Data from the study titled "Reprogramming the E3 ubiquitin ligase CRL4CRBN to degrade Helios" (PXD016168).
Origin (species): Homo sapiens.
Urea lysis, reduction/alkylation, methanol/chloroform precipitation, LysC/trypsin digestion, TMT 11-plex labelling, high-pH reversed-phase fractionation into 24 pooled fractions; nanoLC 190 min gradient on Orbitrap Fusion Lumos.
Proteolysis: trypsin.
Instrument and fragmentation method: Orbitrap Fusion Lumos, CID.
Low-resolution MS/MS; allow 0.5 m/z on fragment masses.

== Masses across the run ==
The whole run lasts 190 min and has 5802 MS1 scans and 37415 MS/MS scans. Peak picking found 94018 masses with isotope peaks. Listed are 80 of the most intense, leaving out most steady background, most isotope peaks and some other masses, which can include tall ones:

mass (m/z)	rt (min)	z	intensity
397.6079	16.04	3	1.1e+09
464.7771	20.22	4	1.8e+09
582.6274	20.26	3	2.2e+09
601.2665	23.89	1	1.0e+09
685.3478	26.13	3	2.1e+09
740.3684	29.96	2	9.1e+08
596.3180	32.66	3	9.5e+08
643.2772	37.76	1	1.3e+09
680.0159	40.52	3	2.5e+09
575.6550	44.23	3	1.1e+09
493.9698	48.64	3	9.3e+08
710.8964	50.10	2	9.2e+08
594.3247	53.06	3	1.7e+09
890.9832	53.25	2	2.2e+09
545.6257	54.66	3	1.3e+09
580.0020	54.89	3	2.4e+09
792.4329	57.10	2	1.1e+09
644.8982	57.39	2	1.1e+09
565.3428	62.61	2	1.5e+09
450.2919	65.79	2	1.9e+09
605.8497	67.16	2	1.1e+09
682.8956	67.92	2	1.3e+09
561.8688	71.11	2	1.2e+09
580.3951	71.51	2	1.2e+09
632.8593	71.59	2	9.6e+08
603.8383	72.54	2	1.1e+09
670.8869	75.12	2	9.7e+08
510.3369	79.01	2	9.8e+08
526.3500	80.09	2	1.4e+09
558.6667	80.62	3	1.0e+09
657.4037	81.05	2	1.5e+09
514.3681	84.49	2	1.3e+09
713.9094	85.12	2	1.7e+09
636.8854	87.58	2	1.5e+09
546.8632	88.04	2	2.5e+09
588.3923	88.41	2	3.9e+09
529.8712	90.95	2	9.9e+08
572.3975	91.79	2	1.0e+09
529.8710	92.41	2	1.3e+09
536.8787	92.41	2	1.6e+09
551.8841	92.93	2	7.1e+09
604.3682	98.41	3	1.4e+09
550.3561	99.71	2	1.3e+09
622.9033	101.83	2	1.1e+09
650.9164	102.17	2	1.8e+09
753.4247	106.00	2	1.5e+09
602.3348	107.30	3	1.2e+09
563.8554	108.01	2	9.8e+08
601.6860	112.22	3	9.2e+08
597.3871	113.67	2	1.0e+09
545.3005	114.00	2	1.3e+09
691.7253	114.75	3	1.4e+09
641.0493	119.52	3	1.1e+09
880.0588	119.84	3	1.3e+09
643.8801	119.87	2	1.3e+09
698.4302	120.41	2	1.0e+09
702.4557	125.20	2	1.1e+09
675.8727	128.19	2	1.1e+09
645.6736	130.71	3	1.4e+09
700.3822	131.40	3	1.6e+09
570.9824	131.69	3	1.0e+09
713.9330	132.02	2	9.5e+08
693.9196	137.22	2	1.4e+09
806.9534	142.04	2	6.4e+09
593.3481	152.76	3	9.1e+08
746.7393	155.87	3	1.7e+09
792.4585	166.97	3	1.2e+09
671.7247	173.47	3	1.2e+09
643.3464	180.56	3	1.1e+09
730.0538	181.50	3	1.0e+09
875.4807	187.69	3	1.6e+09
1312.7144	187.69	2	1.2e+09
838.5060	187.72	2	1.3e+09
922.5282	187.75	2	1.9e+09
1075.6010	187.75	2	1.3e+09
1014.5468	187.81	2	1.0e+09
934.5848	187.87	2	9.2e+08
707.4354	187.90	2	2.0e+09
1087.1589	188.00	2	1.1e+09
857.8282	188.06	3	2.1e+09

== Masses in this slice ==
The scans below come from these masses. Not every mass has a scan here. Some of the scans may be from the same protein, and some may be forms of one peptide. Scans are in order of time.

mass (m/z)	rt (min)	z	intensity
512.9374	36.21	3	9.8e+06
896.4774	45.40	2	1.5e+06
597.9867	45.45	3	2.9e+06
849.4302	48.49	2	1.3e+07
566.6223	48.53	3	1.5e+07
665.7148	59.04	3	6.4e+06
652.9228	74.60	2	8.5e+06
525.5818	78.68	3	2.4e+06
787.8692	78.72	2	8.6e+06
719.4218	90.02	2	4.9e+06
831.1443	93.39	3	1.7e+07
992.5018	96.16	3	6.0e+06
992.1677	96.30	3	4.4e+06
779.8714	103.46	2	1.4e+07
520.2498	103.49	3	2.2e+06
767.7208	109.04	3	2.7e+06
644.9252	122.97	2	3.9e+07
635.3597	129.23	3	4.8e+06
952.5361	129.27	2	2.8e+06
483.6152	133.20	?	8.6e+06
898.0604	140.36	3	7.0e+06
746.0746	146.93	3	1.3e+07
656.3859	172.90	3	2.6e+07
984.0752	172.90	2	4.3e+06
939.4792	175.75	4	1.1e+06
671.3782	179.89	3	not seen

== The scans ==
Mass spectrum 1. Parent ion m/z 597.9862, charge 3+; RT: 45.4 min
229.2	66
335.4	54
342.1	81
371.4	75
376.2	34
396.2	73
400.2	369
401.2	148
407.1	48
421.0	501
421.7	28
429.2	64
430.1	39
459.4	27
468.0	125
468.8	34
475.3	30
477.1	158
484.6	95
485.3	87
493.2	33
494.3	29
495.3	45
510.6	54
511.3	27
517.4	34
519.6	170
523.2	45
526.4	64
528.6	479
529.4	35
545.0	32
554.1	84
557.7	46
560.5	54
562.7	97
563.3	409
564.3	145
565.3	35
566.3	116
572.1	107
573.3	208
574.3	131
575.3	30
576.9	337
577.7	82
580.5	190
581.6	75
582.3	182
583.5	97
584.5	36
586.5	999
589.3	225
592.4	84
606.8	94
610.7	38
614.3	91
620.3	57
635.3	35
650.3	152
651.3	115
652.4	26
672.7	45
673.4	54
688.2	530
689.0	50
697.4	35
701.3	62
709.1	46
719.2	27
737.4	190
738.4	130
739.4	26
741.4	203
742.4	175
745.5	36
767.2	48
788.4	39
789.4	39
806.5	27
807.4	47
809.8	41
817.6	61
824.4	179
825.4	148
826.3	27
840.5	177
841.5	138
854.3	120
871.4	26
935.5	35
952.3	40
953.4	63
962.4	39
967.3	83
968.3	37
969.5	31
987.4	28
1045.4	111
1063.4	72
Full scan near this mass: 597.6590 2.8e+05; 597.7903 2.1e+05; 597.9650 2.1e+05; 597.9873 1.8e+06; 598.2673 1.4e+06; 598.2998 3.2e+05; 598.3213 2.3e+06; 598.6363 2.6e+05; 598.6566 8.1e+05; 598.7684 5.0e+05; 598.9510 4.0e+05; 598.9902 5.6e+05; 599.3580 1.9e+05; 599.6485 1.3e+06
Ions assigned: y3 +PQR = 400.2; y4 +Y = 563.3; y5 +S = 650.3; y6 +S = 737.4; y7 +S = 824.4; y8^2 +Q = 477.1; b3 +[+229.1629]-TEI = 573.3; b5 +PA = 741.4; b6 +V = 840.5; b6^2 = 421.0; b8^2 +QS = 528.6; b9^2 +S = 572.1; y4 iso1 = 564.3
Best candidate: [+229.1629]-TEIPAVQSSSYPQR (confidence 0.99)
From: Centrosome-associated protein ALMS1 (ALMS1, Q8TCU4)

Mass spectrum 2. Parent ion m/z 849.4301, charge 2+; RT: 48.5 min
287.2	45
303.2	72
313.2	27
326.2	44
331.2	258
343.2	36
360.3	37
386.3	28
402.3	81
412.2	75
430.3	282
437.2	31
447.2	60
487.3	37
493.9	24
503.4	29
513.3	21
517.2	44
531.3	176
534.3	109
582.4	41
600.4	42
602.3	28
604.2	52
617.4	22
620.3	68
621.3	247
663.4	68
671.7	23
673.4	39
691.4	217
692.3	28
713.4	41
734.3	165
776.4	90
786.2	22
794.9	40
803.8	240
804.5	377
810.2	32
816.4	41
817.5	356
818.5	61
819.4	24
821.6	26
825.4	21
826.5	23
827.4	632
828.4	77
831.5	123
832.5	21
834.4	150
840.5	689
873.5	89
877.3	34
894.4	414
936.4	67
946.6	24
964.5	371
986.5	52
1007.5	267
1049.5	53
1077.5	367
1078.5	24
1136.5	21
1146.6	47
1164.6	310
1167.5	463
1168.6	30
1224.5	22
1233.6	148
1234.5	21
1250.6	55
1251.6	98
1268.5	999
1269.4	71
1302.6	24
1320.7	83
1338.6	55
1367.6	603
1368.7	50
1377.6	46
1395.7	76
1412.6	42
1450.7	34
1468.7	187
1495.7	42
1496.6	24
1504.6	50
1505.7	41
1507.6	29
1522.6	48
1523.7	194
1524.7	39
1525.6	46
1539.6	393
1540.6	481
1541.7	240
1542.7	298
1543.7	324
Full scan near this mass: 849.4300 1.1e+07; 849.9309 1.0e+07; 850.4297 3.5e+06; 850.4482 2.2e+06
Ions assigned: y3 +GQR = 360.3; y4 +S = 447.2; y5 +S = 534.3; y6 +S = 621.3; y7 +L = 734.3; y8 +C[+57.0215] = 894.4; y9 +L = 1007.5; y10 +C[+57.0215] = 1167.5; y11 +T = 1268.5; y12 +V = 1367.6; b1 +[+229.1629]-T = 331.2; b2 +V = 430.3; b3 +T = 531.3; b4 +C[+57.0215] = 691.4; b5 +L = 804.5; b6 +C[+57.0215] = 964.5; b7 +L = 1077.5; b8 +S = 1164.6; b9 +S = 1251.6; b10 +S = 1338.6; b11 +G = 1395.7; b12 +Q = 1523.7; y3-NH3 = 343.2; y5-NH3 = 517.2; y6-NH3 = 604.2; y8-NH3 = 877.3; y11-H2O = 1250.6; b2-H2O = 412.2; b3-H2O = 513.3; b4-H2O = 673.4; b8-H2O = 1146.6; b9-H2O = 1233.6; b10-H2O = 1320.7; b11-H2O = 1377.6; a2 = 402.3; a3 = 503.4; a4 = 663.4; a5 = 776.4; a6 = 936.4; prec-H2O^2 = 840.5; b4 iso1 = 692.3; b7 iso1 = 1078.5; y10 iso1 = 1168.6; b9-H2O iso1 = 1234.5; y11 iso1 = 1269.4; y12 iso1 = 1368.7; b12 iso1 = 1524.7
Best candidate: [+229.1629]-TVTC[+57.0215]LC[+57.0215]LSSSGQR (confidence 0.99)
From: U3 small nucleolar RNA-associated protein 15 homolog (UTP15, Q8TED0)

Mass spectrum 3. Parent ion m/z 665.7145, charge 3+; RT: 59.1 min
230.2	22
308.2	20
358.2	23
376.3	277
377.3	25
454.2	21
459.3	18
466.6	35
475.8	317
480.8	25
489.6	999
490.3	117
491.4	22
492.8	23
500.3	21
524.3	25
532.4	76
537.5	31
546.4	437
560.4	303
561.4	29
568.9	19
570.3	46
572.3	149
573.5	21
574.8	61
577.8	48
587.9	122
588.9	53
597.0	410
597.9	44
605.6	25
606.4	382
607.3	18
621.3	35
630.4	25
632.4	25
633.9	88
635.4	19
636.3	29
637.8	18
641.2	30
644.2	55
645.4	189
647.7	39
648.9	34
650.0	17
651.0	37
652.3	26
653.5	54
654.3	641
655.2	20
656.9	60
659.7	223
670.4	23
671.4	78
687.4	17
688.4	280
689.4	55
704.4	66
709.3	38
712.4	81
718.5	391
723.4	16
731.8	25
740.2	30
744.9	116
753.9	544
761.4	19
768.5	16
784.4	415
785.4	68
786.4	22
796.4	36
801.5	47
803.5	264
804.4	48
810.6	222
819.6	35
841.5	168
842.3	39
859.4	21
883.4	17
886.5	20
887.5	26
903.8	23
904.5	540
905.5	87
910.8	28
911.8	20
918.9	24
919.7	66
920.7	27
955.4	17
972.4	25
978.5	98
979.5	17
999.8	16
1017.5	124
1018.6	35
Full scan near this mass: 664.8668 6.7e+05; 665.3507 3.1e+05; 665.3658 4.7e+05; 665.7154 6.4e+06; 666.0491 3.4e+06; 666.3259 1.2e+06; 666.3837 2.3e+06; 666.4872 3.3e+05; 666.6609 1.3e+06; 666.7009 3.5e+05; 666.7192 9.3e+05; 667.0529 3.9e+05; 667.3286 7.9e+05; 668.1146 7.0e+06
Ions assigned: y1 +K[+229.1629] = 376.3; y3 +AL = 560.4; y4 +Q = 688.4; y5 +D = 803.5; y6 +T = 904.5; y7 +L = 1017.5; y8^2 +H = 577.8; y9^2 +G = 606.4; y11^2 +PD = 712.4; b1 +[+229.1629]-Q = 358.2; b2 +T = 459.3; b3 +L = 572.3; b5 +PD = 784.4; b6 +G = 841.5; b7 +H = 978.5; b7^2 = 489.6; b8^2 +L = 546.4; b9^2 +T = 597.0; b10^2 +D = 654.3; b11^2 +Q = 718.5; b12^2 +A = 753.9; y4-H2O = 670.4; y4-NH3 = 671.4; y6-H2O = 886.5; y6-NH3 = 887.5; b9-H2O^2 = 587.9; b10-H2O^2 = 645.4; b12-H2O^2 = 744.9; b13^2 or y13-H2O^2 = 810.6; prec-H2O^3 = 659.7; y1 iso1 = 377.3; y3 iso1 = 561.4; b3 iso1 = 573.5; y4 iso1 = 689.4; y5 iso1 = 804.4; b6 iso1 = 842.3; y6 iso1 = 905.5; b7 iso1 = 979.5; y7 iso1 = 1018.6
Best candidate: [+229.1629]-QTLPDGHLTDQALK[+229.1629] (confidence 0.99)
From: Centrosome-associated protein ALMS1 (ALMS1, Q8TCU4)

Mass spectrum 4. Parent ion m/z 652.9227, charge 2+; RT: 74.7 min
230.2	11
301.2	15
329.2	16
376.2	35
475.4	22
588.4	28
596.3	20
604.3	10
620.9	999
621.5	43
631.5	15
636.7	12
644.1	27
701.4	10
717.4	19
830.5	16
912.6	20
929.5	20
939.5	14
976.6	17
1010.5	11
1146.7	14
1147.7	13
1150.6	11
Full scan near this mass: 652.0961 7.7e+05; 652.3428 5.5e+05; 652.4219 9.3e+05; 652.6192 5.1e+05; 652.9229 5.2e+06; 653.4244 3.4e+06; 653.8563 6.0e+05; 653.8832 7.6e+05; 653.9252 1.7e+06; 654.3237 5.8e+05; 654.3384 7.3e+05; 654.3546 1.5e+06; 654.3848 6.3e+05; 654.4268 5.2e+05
Ions assigned: y1 +K[+229.1629] = 376.2; y2 +V = 475.4; y3 +I = 588.4; b1 +[+229.1629]-V = 329.2; b3 +M[+15.9949]Q = 604.3; b4 +I = 717.4; b6 +IV = 929.5; b6-NH3 = 912.6; a1 = 301.2; prec-H2O^2 = 644.1
Best candidate: [+229.1629]-VM[+15.9949]QIIVK[+229.1629] (confidence 0.90)
From: Protein kinase C theta type (PRKCQ, Q04759)

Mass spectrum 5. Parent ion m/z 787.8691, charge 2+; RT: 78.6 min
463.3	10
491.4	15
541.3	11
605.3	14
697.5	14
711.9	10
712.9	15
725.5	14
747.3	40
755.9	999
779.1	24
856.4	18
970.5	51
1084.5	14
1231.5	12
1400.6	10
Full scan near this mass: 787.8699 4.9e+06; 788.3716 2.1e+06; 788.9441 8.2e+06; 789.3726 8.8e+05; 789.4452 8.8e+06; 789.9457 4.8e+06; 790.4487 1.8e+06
Ions assigned: b5 = 856.4; b6 +N = 970.5; b10 = 1400.6; a2 = 463.3; prec-H2O^2 = 779.1
Best candidate: [+229.1629]-NFSFMNPGM[+15.9949]ER (confidence 0.90)
From: Protein kinase C theta type (PRKCQ, Q04759)

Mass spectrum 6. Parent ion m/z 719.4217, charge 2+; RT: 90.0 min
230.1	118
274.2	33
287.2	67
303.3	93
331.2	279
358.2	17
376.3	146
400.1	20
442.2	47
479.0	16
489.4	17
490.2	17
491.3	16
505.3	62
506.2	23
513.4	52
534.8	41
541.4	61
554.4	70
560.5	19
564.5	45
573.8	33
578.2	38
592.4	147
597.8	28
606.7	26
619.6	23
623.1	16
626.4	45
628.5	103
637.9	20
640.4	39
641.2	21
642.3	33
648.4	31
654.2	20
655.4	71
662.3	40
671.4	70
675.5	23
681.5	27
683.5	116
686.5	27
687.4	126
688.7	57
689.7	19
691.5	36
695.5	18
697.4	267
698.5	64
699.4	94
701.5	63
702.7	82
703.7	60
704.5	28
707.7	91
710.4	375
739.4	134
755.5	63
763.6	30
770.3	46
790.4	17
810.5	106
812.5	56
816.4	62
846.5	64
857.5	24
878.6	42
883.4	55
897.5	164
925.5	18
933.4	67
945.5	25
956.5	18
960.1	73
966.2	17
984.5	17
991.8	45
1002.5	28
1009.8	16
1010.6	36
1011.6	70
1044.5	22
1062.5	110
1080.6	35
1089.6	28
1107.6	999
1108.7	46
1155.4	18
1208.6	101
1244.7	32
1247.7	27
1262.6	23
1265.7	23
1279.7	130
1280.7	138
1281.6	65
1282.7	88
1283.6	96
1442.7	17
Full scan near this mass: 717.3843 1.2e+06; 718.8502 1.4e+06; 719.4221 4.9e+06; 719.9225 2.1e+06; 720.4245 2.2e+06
Ions assigned: y1 +K[+229.1629] = 376.3; y2 +E = 505.3; y3 +S = 592.4; y4 +F = 739.4; y5 +A = 810.5; y6 +S = 897.5; y7 +L = 1010.6; y8 +P = 1107.6; y8^2 = 554.4; b1 +[+229.1629]-T = 331.2; b3 +PL = 541.4; b4 +S = 628.5; b5 +A = 699.4; b6 +F = 846.5; b7 +S = 933.4; b8 +E = 1062.5; y1-H2O = 358.2; y8-H2O = 1089.6; b5-H2O = 681.5; b8-H2O = 1044.5; a1 = 303.3; a3 = 513.4; a5 = 671.4; prec-H2O^2 = 710.4; y2 iso1 = 506.2; y8 iso1 = 1108.7
Best candidate: [+229.1629]-TPLSAFSEK[+229.1629] (confidence 0.99)
From: Centrosome-associated protein ALMS1 (ALMS1, Q8TCU4)

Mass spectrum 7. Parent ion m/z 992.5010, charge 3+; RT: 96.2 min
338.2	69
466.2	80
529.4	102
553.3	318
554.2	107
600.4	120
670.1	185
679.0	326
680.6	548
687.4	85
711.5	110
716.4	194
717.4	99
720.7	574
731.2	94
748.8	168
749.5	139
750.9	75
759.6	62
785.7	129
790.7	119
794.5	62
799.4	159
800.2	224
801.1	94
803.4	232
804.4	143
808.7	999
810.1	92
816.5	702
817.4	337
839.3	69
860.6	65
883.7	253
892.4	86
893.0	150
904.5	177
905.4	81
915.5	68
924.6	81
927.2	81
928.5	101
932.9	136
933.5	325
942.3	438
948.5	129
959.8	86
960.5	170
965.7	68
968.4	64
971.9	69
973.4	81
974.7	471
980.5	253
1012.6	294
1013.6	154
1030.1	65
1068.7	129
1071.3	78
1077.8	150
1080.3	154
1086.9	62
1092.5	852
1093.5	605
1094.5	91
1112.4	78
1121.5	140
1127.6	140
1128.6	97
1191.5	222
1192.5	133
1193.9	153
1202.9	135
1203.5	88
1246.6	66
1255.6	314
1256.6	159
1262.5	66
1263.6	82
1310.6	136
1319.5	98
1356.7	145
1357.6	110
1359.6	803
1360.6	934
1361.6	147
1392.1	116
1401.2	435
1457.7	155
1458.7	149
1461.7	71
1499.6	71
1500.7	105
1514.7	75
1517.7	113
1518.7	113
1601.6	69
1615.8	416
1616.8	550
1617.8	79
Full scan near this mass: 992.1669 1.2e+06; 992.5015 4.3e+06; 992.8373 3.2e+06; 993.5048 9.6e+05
Ions assigned: y2 +YR = 338.2; y3 +Q = 466.2; y4 +S = 553.3; y5 +Y = 716.4; y6 +S = 803.4; y7 +T = 904.5; y9 +TS = 1092.5; y10 +V = 1191.5; y11 +A = 1262.5; y12 +P = 1359.6; y12^2 = 680.6; y13^2 +T = 731.2; y14 +G = 1517.7; y14^2 = 759.6; y15^2 +T = 810.1; y16^2 +T = 860.6; y17^2 +Q = 924.6; y20^2 +PVD = 1080.3; b3 +[+229.1629]-ISV = 529.4; b4 +A = 600.4; b5 +S = 687.4; b6 +E = 816.5; b8 +PV = 1012.6; b9 +D = 1127.6; b11 +QT = 1356.7; b11^2 = 679.0; b12 +T = 1457.7; b13 +G = 1514.7; b14 +T = 1615.8; b14^2 = 808.7; b16^2 +PA = 892.4; b17^2 +V = 942.3; b24^2 = 1319.5; b25^2 +Y = 1401.2; y14-H2O = 1499.6; y14-NH3 = 1500.7; y17-H2O^2 = 915.5; b20-H2O^2 = 1077.8; b14-H2O^2 or b6-NH3 = 799.4; b10 or b23^2 = 1255.6; y4 iso1 = 554.2; y5 iso1 = 717.4; y6 iso1 = 804.4; b6 iso1 = 817.4; y7 iso1 = 905.4; b8 iso1 = 1013.6; y9 iso1 = 1093.5; b9 iso1 = 1128.6; y10 iso1 = 1192.5; b11 iso1 = 1357.6; b12 iso1 = 1458.7; y14 iso1 = 1518.7
Best candidate: [+229.1629]-ISVASEPVDQTTGTPAVTSTSYSQYR with an M+1 precursor (confidence 0.95)
From: Centrosome-associated protein ALMS1 (ALMS1, Q8TCU4)

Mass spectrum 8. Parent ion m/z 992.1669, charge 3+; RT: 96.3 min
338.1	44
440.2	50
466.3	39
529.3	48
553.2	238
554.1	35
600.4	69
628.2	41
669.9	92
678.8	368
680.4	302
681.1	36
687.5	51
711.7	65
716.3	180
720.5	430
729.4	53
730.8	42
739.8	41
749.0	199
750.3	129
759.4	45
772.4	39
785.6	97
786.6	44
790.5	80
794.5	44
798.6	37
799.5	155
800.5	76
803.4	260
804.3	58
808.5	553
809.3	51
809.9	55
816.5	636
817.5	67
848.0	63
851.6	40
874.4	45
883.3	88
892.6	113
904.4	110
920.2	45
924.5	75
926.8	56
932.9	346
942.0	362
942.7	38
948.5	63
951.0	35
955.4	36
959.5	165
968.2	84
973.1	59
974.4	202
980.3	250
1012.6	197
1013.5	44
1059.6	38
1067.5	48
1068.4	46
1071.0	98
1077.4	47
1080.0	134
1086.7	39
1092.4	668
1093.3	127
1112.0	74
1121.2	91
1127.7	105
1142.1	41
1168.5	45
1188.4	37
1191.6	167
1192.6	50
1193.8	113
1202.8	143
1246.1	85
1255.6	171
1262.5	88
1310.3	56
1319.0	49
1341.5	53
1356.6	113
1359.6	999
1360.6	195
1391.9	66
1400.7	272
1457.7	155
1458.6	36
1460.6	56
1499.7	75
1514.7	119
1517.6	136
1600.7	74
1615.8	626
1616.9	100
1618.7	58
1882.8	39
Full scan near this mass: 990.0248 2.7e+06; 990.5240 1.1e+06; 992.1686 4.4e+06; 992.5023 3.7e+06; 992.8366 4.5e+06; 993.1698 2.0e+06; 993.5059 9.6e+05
Ions assigned: y2 +YR = 338.1; y3 +Q = 466.3; y4 +S = 553.2; y5 +Y = 716.3; y6 +S = 803.4; y7 +T = 904.4; y9 +TS = 1092.4; y10 +V = 1191.6; y11 +A = 1262.5; y12 +P = 1359.6; y12^2 = 680.4; y13 +T = 1460.6; y13^2 = 730.8; y14 +G = 1517.6; y14^2 = 759.4; y15 +T = 1618.7; y15^2 = 809.9; y17^2 +QT = 924.5; y20^2 +PVD = 1080.0; b3 +[+229.1629]-ISV = 529.3; b4 +A = 600.4; b5 +S = 687.5; b6 +E = 816.5; b8 +PV = 1012.6; b9 +D = 1127.7; b10 +Q = 1255.6; b11 +T = 1356.6; b11^2 = 678.8; b12 +T = 1457.7; b13 +G = 1514.7; b14 +T = 1615.8; b14^2 = 808.5; b16^2 +PA = 892.6; b17^2 +V = 942.0; b20^2 +TST = 1086.7; b24^2 = 1319.0; b25^2 +Y = 1400.7; y8-NH3 = 974.4; y12-H2O = 1341.5; y14-H2O = 1499.7; y14-H2O^2 = 750.3; y20-H2O^2 = 1071.0; b13-H2O^2 = 749.0; b14-H2O^2 = 799.5; b15-H2O^2 = 848.0; b16-H2O^2 = 883.3; b17-H2O^2 = 932.9; b21-H2O^2 = 1121.2; b22-H2O^2 = 1202.8; b23-H2O^2 = 1246.1; y4 iso1 = 554.1; y6 iso1 = 804.3; b6 iso1 = 817.5; b8 iso1 = 1013.5; y9 iso1 = 1093.3; y10 iso1 = 1192.6; y12 iso1 = 1360.6; b12 iso1 = 1458.6; b14 iso1 = 1616.9
Best candidate: [+229.1629]-ISVASEPVDQTTGTPAVTSTSYSQYR (confidence 0.99)
From: Centrosome-associated protein ALMS1 (ALMS1, Q8TCU4)

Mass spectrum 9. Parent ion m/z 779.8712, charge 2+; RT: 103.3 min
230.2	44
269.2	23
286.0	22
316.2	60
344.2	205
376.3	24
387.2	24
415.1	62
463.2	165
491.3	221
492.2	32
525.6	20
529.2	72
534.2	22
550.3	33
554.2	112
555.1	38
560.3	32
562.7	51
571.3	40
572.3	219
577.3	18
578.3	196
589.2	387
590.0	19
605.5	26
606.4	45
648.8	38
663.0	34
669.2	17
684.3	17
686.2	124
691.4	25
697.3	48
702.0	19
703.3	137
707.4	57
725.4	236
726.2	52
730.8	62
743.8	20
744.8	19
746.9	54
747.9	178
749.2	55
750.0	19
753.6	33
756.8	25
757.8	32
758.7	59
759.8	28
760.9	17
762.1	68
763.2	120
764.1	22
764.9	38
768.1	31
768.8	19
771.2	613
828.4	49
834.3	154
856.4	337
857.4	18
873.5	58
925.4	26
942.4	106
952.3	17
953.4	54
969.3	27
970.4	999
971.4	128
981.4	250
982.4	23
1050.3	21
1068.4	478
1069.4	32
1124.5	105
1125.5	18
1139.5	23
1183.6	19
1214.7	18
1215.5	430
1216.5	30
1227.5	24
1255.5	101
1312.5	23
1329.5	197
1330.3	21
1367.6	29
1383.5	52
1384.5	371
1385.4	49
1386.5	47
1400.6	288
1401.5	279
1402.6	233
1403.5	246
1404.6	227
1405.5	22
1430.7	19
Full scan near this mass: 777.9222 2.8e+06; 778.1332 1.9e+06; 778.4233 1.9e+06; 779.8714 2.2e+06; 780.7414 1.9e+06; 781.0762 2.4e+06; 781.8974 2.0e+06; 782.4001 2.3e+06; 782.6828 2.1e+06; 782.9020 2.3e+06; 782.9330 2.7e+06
Compared with scan 5, this peptide measures about 16.00 Da lighter. The peaks in common include that scan's b5 and b6. Shifted by that mass: scan 5's b10 to 1384.5.
Ions assigned: y4 = 492.2; y5 +P = 589.2; y6 +N = 703.3; y7 +M = 834.3; y8 +F = 981.4; y9 +S = 1068.4; y10 +F = 1215.5; b1 +[+229.1629]-N = 344.2; b2 +F = 491.3; b3 +S = 578.3; b4 +F = 725.4; b5 +M = 856.4; b6 +N = 970.4; b8 +PG = 1124.5; b9 +M = 1255.5; b10 +E = 1384.5; y5-H2O = 571.3; y5-NH3 = 572.3; y6-NH3 = 686.2; b3-H2O = 560.3; b4-H2O = 707.4; b6-NH3 = 953.4; b10-NH3 = 1367.6; a1 = 316.2; a2 = 463.2; a3 = 550.3; a4 = 697.3; a5 = 828.4; a6 = 942.4; a9 = 1227.5; prec-H2O^2 = 771.2; b4 iso1 = 726.2; b5 iso1 = 857.4; b6 iso1 = 971.4; y8 iso1 = 982.4; y9 iso1 = 1069.4; b8 iso1 = 1125.5; y10 iso1 = 1216.5; b10 iso1 = 1385.4
Best candidate: [+229.1629]-NFSFMNPGMER (confidence 0.99)
From: Protein kinase C theta type (PRKCQ, Q04759)

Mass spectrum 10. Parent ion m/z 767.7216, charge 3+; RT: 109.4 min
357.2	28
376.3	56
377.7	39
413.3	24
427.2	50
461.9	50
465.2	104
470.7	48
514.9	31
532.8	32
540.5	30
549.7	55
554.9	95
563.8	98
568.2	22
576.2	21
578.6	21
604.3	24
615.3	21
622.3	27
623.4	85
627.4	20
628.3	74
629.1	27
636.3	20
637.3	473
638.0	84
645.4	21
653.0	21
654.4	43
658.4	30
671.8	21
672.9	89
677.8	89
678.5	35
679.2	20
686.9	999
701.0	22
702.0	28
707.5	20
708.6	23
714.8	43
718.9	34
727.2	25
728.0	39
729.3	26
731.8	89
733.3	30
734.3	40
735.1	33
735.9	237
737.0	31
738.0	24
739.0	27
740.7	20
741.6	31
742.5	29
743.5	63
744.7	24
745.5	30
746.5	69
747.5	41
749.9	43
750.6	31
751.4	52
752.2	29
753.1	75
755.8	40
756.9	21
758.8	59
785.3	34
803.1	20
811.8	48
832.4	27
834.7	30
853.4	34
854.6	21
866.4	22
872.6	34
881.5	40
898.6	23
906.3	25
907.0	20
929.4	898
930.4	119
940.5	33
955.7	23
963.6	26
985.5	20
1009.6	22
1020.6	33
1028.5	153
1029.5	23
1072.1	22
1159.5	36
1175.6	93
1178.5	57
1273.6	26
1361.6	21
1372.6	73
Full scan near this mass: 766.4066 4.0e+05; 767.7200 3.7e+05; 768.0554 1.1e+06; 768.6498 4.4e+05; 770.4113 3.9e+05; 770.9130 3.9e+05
Ions assigned: y5 = 604.3; y6 +E = 733.3; y7 +V = 832.4; y8 +P = 929.4; y8^2 = 465.2; y9 +V = 1028.5; y10 +F = 1175.6; y11 +W = 1361.6; b3 +[+229.1629]-NSH = 568.2; b6 +EGV = 853.4; b7 +S = 940.5; b8^2 +W = 563.8; b9 +F = 1273.6; b9^2 = 637.3; b10 +V = 1372.6; b10^2 = 686.9; b8-H2O^2 = 554.9; b10-H2O^2 = 677.8; y8 iso1 = 930.4; y9 iso1 = 1029.5
Best candidate: [+229.1629]-NSHEGVSWFVPVENVESR (confidence 0.99)
From: Centrosome-associated protein ALMS1 (ALMS1, Q8TCU4)

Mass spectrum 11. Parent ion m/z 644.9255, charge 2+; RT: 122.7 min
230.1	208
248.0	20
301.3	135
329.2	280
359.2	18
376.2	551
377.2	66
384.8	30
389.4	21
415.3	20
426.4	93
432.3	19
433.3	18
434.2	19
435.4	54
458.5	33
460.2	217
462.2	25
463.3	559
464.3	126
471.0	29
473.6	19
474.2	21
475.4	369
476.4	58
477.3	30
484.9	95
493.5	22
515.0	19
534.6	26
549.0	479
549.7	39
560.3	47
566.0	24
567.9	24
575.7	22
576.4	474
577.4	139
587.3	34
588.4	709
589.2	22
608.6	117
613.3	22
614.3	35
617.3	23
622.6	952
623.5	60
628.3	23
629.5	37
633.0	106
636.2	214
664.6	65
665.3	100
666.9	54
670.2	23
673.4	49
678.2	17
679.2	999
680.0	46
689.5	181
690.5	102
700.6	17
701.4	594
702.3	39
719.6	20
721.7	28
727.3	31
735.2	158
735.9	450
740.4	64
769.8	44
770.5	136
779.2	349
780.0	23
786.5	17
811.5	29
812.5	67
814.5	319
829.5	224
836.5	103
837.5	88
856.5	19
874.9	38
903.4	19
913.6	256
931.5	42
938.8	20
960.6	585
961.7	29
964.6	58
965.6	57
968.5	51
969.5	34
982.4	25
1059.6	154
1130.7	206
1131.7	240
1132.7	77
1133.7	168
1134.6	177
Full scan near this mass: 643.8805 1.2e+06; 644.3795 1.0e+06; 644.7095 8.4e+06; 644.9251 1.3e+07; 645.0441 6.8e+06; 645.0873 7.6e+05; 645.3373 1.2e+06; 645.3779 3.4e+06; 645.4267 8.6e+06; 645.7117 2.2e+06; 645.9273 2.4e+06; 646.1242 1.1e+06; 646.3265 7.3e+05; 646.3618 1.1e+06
Relative to scan 4, this peptide measures about 15.99 Da lighter. Recurring here: that scan's b1, y1 and y2. Moved by the same mass: that scan's b6 to 913.6.
Ions assigned: y1 +K[+229.1629] = 376.2; y2 +V = 475.4; y5 +QII = 829.5; y6 +M = 960.6; b1 +[+229.1629]-V = 329.2; b2 +M = 460.2; b5 +QII = 814.5; b6 +V = 913.6; y5-NH3 = 812.5; a1 = 301.3; a2 = 432.3; a3 = 560.3; a4 = 673.4; y3 or b3 = 588.4; y4 or b4 = 701.4; prec-H2O^2 = 636.2; y1 iso1 = 377.2; y2 iso1 = 476.4; y6 iso1 = 961.7
Best candidate: [+229.1629]-VMQIIVK[+229.1629] (confidence 0.99)
From: Protein kinase C theta type (PRKCQ, Q04759)

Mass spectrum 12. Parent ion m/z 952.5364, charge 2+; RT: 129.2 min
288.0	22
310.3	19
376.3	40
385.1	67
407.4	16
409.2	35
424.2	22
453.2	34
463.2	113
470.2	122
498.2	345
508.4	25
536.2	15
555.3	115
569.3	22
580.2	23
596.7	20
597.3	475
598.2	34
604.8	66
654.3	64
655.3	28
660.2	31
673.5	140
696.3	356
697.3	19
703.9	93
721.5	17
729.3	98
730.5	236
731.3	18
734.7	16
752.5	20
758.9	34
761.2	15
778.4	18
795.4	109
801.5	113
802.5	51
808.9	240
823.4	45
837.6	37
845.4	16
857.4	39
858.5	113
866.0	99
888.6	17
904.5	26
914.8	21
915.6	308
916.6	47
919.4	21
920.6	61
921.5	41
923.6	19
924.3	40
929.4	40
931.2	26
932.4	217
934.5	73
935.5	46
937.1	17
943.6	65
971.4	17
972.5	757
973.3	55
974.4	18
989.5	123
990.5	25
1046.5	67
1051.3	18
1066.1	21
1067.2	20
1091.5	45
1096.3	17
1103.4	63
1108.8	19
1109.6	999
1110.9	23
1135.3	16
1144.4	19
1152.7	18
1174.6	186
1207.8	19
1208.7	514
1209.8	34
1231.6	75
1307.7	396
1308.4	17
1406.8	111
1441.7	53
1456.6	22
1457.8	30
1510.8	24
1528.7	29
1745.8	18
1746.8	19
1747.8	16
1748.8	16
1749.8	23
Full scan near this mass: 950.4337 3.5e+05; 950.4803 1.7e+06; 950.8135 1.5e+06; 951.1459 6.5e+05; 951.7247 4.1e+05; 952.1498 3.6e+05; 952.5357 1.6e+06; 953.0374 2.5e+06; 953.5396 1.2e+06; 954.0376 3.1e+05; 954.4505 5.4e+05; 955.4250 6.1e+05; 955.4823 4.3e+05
Ions assigned: y1 +K[+229.1629] = 376.3; y2 +S = 463.2; y4 +PI = 673.5; y5 +G = 730.5; y6 +A = 801.5; y7 +G = 858.5; y8 +G = 915.6; y9 +G = 972.5; y10 +H = 1109.6; y10^2 = 555.3; y11 +V = 1208.7; y11^2 = 604.8; y12 +V = 1307.7; y12^2 = 654.3; y13 +V = 1406.8; y13^2 = 703.9; y15^2 +PI = 808.9; y16^2 +N = 866.0; b2 +[+42.0106]-MN = 288.0; b3 +P = 385.1; b4 +I = 498.2; b5 +V = 597.3; b6 +V = 696.3; b7 +V = 795.4; b8 +H = 932.4; b9 +G = 989.5; b10 +G = 1046.5; b11 +G = 1103.4; b12 +A = 1174.6; b13 +G = 1231.6; b15 +PI = 1441.7; b16 +S = 1528.7; y10-H2O = 1091.5; b5-NH3 = 580.2; b7-NH3 = 778.4; b16-H2O = 1510.8; a4 = 470.2; a5 = 569.3; a8 = 904.5; prec-H2O^2 = 943.6; b5 iso1 = 598.2; b6 iso1 = 697.3; y6 iso1 = 802.5; y8 iso1 = 916.6; b9 iso1 = 990.5; y11 iso1 = 1209.8
Best candidate: [+42.0106]-MNPIVVVHGGGAGPISK[+229.1629] (confidence 0.99)
From: Isoaspartyl peptidase/L-asparaginase (ASRGL1, Q7L266)

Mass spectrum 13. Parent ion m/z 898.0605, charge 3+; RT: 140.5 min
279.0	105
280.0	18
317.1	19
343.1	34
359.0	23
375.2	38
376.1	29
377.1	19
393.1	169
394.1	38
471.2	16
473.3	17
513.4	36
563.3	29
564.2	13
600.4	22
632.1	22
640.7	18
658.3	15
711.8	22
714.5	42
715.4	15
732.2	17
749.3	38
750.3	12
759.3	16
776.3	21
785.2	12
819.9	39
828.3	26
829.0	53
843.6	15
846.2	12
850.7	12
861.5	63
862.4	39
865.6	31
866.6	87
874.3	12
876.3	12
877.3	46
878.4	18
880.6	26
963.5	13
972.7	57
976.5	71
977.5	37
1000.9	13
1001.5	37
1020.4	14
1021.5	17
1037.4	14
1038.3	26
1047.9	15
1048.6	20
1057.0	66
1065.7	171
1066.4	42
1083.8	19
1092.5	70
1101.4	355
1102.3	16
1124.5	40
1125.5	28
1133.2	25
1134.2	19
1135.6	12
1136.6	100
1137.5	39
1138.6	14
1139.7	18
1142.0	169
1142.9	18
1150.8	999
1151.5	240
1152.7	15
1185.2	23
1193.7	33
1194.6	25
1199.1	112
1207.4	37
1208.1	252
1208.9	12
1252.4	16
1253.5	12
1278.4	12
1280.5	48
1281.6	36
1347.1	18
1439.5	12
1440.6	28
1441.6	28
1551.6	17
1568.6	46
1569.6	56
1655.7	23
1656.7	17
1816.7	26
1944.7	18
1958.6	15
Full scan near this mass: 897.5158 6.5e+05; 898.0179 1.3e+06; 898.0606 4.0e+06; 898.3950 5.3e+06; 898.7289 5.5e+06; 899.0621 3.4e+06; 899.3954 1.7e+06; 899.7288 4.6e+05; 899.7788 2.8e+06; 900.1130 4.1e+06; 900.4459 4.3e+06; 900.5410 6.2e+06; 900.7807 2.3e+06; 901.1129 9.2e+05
Ions assigned: y2 +PY = 279.0; y3 +N = 393.1; y5 +AV = 563.3; y7 +GE = 749.3; y8 +Q = 877.3; y10 +SC[+57.0215] = 1124.5; b1 +[+229.1629]-I = 343.1; b3 +GL = 513.4; b4 +S = 600.4; b5 +N = 714.5; b6 +F = 861.5; b7 +D = 976.5; b8 +C[+57.0215] = 1136.6; b9 +G = 1193.7; b10 +S = 1280.5; b11 +C[+57.0215] = 1440.6; b12 +Q = 1568.6; b13 +S = 1655.7; b13^2 = 828.3; b17^2 = 1065.7; b18^2 +A = 1101.4; b19^2 +V = 1150.8; b20^2 +N = 1207.4; y3-H2O = 375.2; b11-H2O^2 = 711.8; y3 iso1 = 394.1; y5 iso1 = 564.2; b5 iso1 = 715.4; y7 iso1 = 750.3; b6 iso1 = 862.4; y8 iso1 = 878.4; b7 iso1 = 977.5; y10 iso1 = 1125.5; b8 iso1 = 1137.5; b9 iso1 = 1194.6; b10 iso1 = 1281.6; b11 iso1 = 1441.6; b12 iso1 = 1569.6; b13 iso1 = 1656.7
Best candidate: [+229.1629]-IGLSNFDC[+57.0215]GSC[+57.0215]QSC[+57.0215]QGEAVNPY (confidence 0.99)
From: Protein kinase C theta type (PRKCQ, Q04759)

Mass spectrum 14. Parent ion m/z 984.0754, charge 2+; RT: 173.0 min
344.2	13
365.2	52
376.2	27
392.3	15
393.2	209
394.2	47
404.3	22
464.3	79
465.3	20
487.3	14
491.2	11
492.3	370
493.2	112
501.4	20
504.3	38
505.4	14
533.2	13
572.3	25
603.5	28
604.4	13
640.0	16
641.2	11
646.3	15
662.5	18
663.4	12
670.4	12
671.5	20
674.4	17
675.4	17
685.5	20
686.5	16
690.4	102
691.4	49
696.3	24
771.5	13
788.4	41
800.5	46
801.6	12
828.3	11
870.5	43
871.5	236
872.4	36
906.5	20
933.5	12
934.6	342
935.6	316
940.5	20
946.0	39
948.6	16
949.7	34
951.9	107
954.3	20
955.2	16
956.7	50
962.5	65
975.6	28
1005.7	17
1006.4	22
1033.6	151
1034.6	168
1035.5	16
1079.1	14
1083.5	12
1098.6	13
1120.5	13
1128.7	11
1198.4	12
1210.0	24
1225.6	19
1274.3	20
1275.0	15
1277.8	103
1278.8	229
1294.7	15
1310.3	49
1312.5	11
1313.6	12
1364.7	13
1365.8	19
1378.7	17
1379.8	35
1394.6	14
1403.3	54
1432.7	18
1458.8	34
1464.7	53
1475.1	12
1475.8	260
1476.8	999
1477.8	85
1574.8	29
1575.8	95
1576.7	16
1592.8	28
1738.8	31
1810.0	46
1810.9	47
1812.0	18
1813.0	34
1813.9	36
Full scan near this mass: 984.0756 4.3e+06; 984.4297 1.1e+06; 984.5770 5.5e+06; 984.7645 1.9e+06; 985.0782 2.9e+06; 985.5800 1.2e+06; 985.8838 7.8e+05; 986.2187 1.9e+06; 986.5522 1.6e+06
Ions assigned: y1 +K[+229.1629] = 376.2; y2 +Q = 504.3; y3 +V = 603.5; y6 +PYA = 934.6; y9 +PFV = 1277.8; y11 +PT = 1475.8; b1 +[+229.1629]-Y = 393.2; b2 +V = 492.3; b4 +PT = 690.4; y11-NH3 = 1458.8; b3-NH3 = 572.3; b12-NH3 = 1574.8; a1 = 365.2; a2 = 464.3; y7 or b7 = 1033.6; b1 iso1 = 394.2; b2 iso1 = 493.2; y2 iso1 = 505.4; y3 iso1 = 604.4; b4 iso1 = 691.4
Best candidate: [+229.1629]-YVPTPFVPYAVQK[+229.1629] (confidence 0.99)
From: Glucose 1,6-bisphosphate synthase (PGM2L1, Q6PCE3)

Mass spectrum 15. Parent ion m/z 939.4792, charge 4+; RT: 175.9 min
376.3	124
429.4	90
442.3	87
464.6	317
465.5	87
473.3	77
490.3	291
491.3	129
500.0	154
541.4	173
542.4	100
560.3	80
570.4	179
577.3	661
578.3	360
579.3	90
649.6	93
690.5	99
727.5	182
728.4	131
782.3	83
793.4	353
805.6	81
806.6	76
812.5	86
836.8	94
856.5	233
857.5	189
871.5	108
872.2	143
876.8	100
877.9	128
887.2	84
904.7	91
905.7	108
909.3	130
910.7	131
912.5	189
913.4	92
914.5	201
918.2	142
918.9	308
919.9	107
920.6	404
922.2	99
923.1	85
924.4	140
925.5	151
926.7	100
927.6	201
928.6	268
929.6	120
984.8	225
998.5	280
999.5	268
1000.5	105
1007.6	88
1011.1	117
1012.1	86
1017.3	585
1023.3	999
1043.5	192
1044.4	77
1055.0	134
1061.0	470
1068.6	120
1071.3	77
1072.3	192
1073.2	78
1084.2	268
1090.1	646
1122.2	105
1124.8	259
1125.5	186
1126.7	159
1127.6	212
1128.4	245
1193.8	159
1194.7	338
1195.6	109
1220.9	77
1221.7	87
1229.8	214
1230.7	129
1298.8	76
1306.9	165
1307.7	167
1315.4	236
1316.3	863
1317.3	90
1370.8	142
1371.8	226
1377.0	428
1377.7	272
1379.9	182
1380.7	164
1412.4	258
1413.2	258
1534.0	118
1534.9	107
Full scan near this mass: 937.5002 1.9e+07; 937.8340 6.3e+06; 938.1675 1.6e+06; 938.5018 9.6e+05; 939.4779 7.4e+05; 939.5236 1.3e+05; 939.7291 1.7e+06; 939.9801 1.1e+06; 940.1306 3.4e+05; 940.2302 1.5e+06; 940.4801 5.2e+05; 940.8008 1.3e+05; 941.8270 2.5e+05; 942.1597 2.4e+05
Ions assigned: y1 +K[+229.1629] = 376.3; y2 +N = 490.3; y3 +S = 577.3; y4 +L = 690.5; y5 +D = 805.6; y18^2 = 1071.3; y20^2 +DE = 1193.8; y23^2 +N[+0.9840]GA = 1315.4; b2 +[+229.1629]-LV = 442.3; b3 +V = 541.4; b4 +W = 727.5; b5 +E = 856.5; b6 +A = 927.6; b6^2 = 464.6; b7 +A = 998.5; b10 +QN[+0.9840]G = 1298.8; b17^2 = 1007.6; y2-NH3 = 473.3; y3-NH3 = 560.3; y21-NH3^2 = 1220.9; y2 iso1 = 491.3
Best candidate: [+229.1629]-LVVWEAAQN[+0.9840]GADEGTELASNTHNIAQDLSNK[+229.1629] (confidence 0.45); or [+229.1629]-LVVWEAAQNGADEGTELASN[+0.9840]THNIAQDLSNK[+229.1629] (confidence 0.25); or [+229.1629]-LVVWEAAQNGADEGTELASNTHN[+0.9840]IAQDLSNK[+229.1629] (confidence 0.25)
From: Ubiquitin-associated protein 2 (UBAP2, Q5T6F2)

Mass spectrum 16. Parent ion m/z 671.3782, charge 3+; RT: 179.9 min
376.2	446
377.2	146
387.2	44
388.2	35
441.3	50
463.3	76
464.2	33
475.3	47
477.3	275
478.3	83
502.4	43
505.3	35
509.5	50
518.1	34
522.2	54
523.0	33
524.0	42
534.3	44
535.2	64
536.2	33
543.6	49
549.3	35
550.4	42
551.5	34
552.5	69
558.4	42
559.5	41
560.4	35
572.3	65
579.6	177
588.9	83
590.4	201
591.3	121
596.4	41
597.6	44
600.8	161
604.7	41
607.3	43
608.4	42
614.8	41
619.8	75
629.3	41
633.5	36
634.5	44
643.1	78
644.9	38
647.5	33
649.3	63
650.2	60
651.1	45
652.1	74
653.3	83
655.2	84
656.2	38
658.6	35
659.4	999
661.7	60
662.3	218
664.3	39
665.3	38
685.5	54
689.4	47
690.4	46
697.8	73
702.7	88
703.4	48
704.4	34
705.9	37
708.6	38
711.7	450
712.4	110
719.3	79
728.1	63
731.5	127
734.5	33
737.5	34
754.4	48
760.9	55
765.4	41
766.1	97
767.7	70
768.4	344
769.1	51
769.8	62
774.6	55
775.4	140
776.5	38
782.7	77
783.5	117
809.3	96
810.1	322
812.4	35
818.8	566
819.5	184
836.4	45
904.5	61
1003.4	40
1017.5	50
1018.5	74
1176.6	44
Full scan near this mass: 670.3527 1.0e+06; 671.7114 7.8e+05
Ions assigned: none made
Best candidate: none found

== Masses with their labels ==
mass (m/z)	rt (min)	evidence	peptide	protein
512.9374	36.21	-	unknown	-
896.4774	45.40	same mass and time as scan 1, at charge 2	[+229.1629]-TEIPAVQSSSYPQR	ALMS1
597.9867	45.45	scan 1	[+229.1629]-TEIPAVQSSSYPQR	ALMS1
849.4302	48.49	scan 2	[+229.1629]-TVTC[+57.0215]LC[+57.0215]LSSSGQR	UTP15
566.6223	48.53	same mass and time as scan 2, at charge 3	[+229.1629]-TVTC[+57.0215]LC[+57.0215]LSSSGQR	UTP15
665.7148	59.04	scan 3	[+229.1629]-QTLPDGHLTDQALK[+229.1629]	ALMS1
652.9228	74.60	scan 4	[+229.1629]-VM[+15.9949]QIIVK[+229.1629]	PRKCQ
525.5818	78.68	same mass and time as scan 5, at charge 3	[+229.1629]-NFSFMNPGM[+15.9949]ER	PRKCQ
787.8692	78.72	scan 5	[+229.1629]-NFSFMNPGM[+15.9949]ER	PRKCQ
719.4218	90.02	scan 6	[+229.1629]-TPLSAFSEK[+229.1629]	ALMS1
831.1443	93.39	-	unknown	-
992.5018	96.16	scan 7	[+229.1629]-ISVASEPVDQTTGTPAVTSTSYSQYR with an M+1 precursor	ALMS1
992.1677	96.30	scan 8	[+229.1629]-ISVASEPVDQTTGTPAVTSTSYSQYR	ALMS1
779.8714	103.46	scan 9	[+229.1629]-NFSFMNPGMER	PRKCQ
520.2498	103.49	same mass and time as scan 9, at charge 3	[+229.1629]-NFSFMNPGMER	PRKCQ
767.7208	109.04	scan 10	[+229.1629]-NSHEGVSWFVPVENVESR	ALMS1
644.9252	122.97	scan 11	[+229.1629]-VMQIIVK[+229.1629]	PRKCQ
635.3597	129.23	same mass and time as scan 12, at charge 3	[+42.0106]-MNPIVVVHGGGAGPISK[+229.1629]	ASRGL1
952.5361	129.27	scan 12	[+42.0106]-MNPIVVVHGGGAGPISK[+229.1629]	ASRGL1
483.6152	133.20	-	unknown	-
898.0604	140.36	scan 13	[+229.1629]-IGLSNFDC[+57.0215]GSC[+57.0215]QSC[+57.0215]QGEAVNPY	PRKCQ
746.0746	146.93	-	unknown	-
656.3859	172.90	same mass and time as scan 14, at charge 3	[+229.1629]-YVPTPFVPYAVQK[+229.1629]	PGM2L1
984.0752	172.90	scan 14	[+229.1629]-YVPTPFVPYAVQK[+229.1629]	PGM2L1
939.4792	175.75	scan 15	[+229.1629]-LVVWEAAQN[+0.9840]GADEGTELASNTHNIAQDLSNK[+229.1629] (site uncertain)	UBAP2
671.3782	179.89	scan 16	unknown	-

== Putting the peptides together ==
- Scans 1, 3, 6, 7, 8 and 10: 5 peptides of Centrosome-associated protein ALMS1 (ALMS1, Q8TCU4). These scans cover residues 681-694, 1040-1053, 1265-1290, 3187-3195 and 3954-3971 of its 4168 residues.
- Scans 4, 5, 9, 11 and 13: 3 peptides of Protein kinase C theta type (PRKCQ, Q04759). These scans cover residues 7-28, 69-75 and 693-703 of its 706 residues.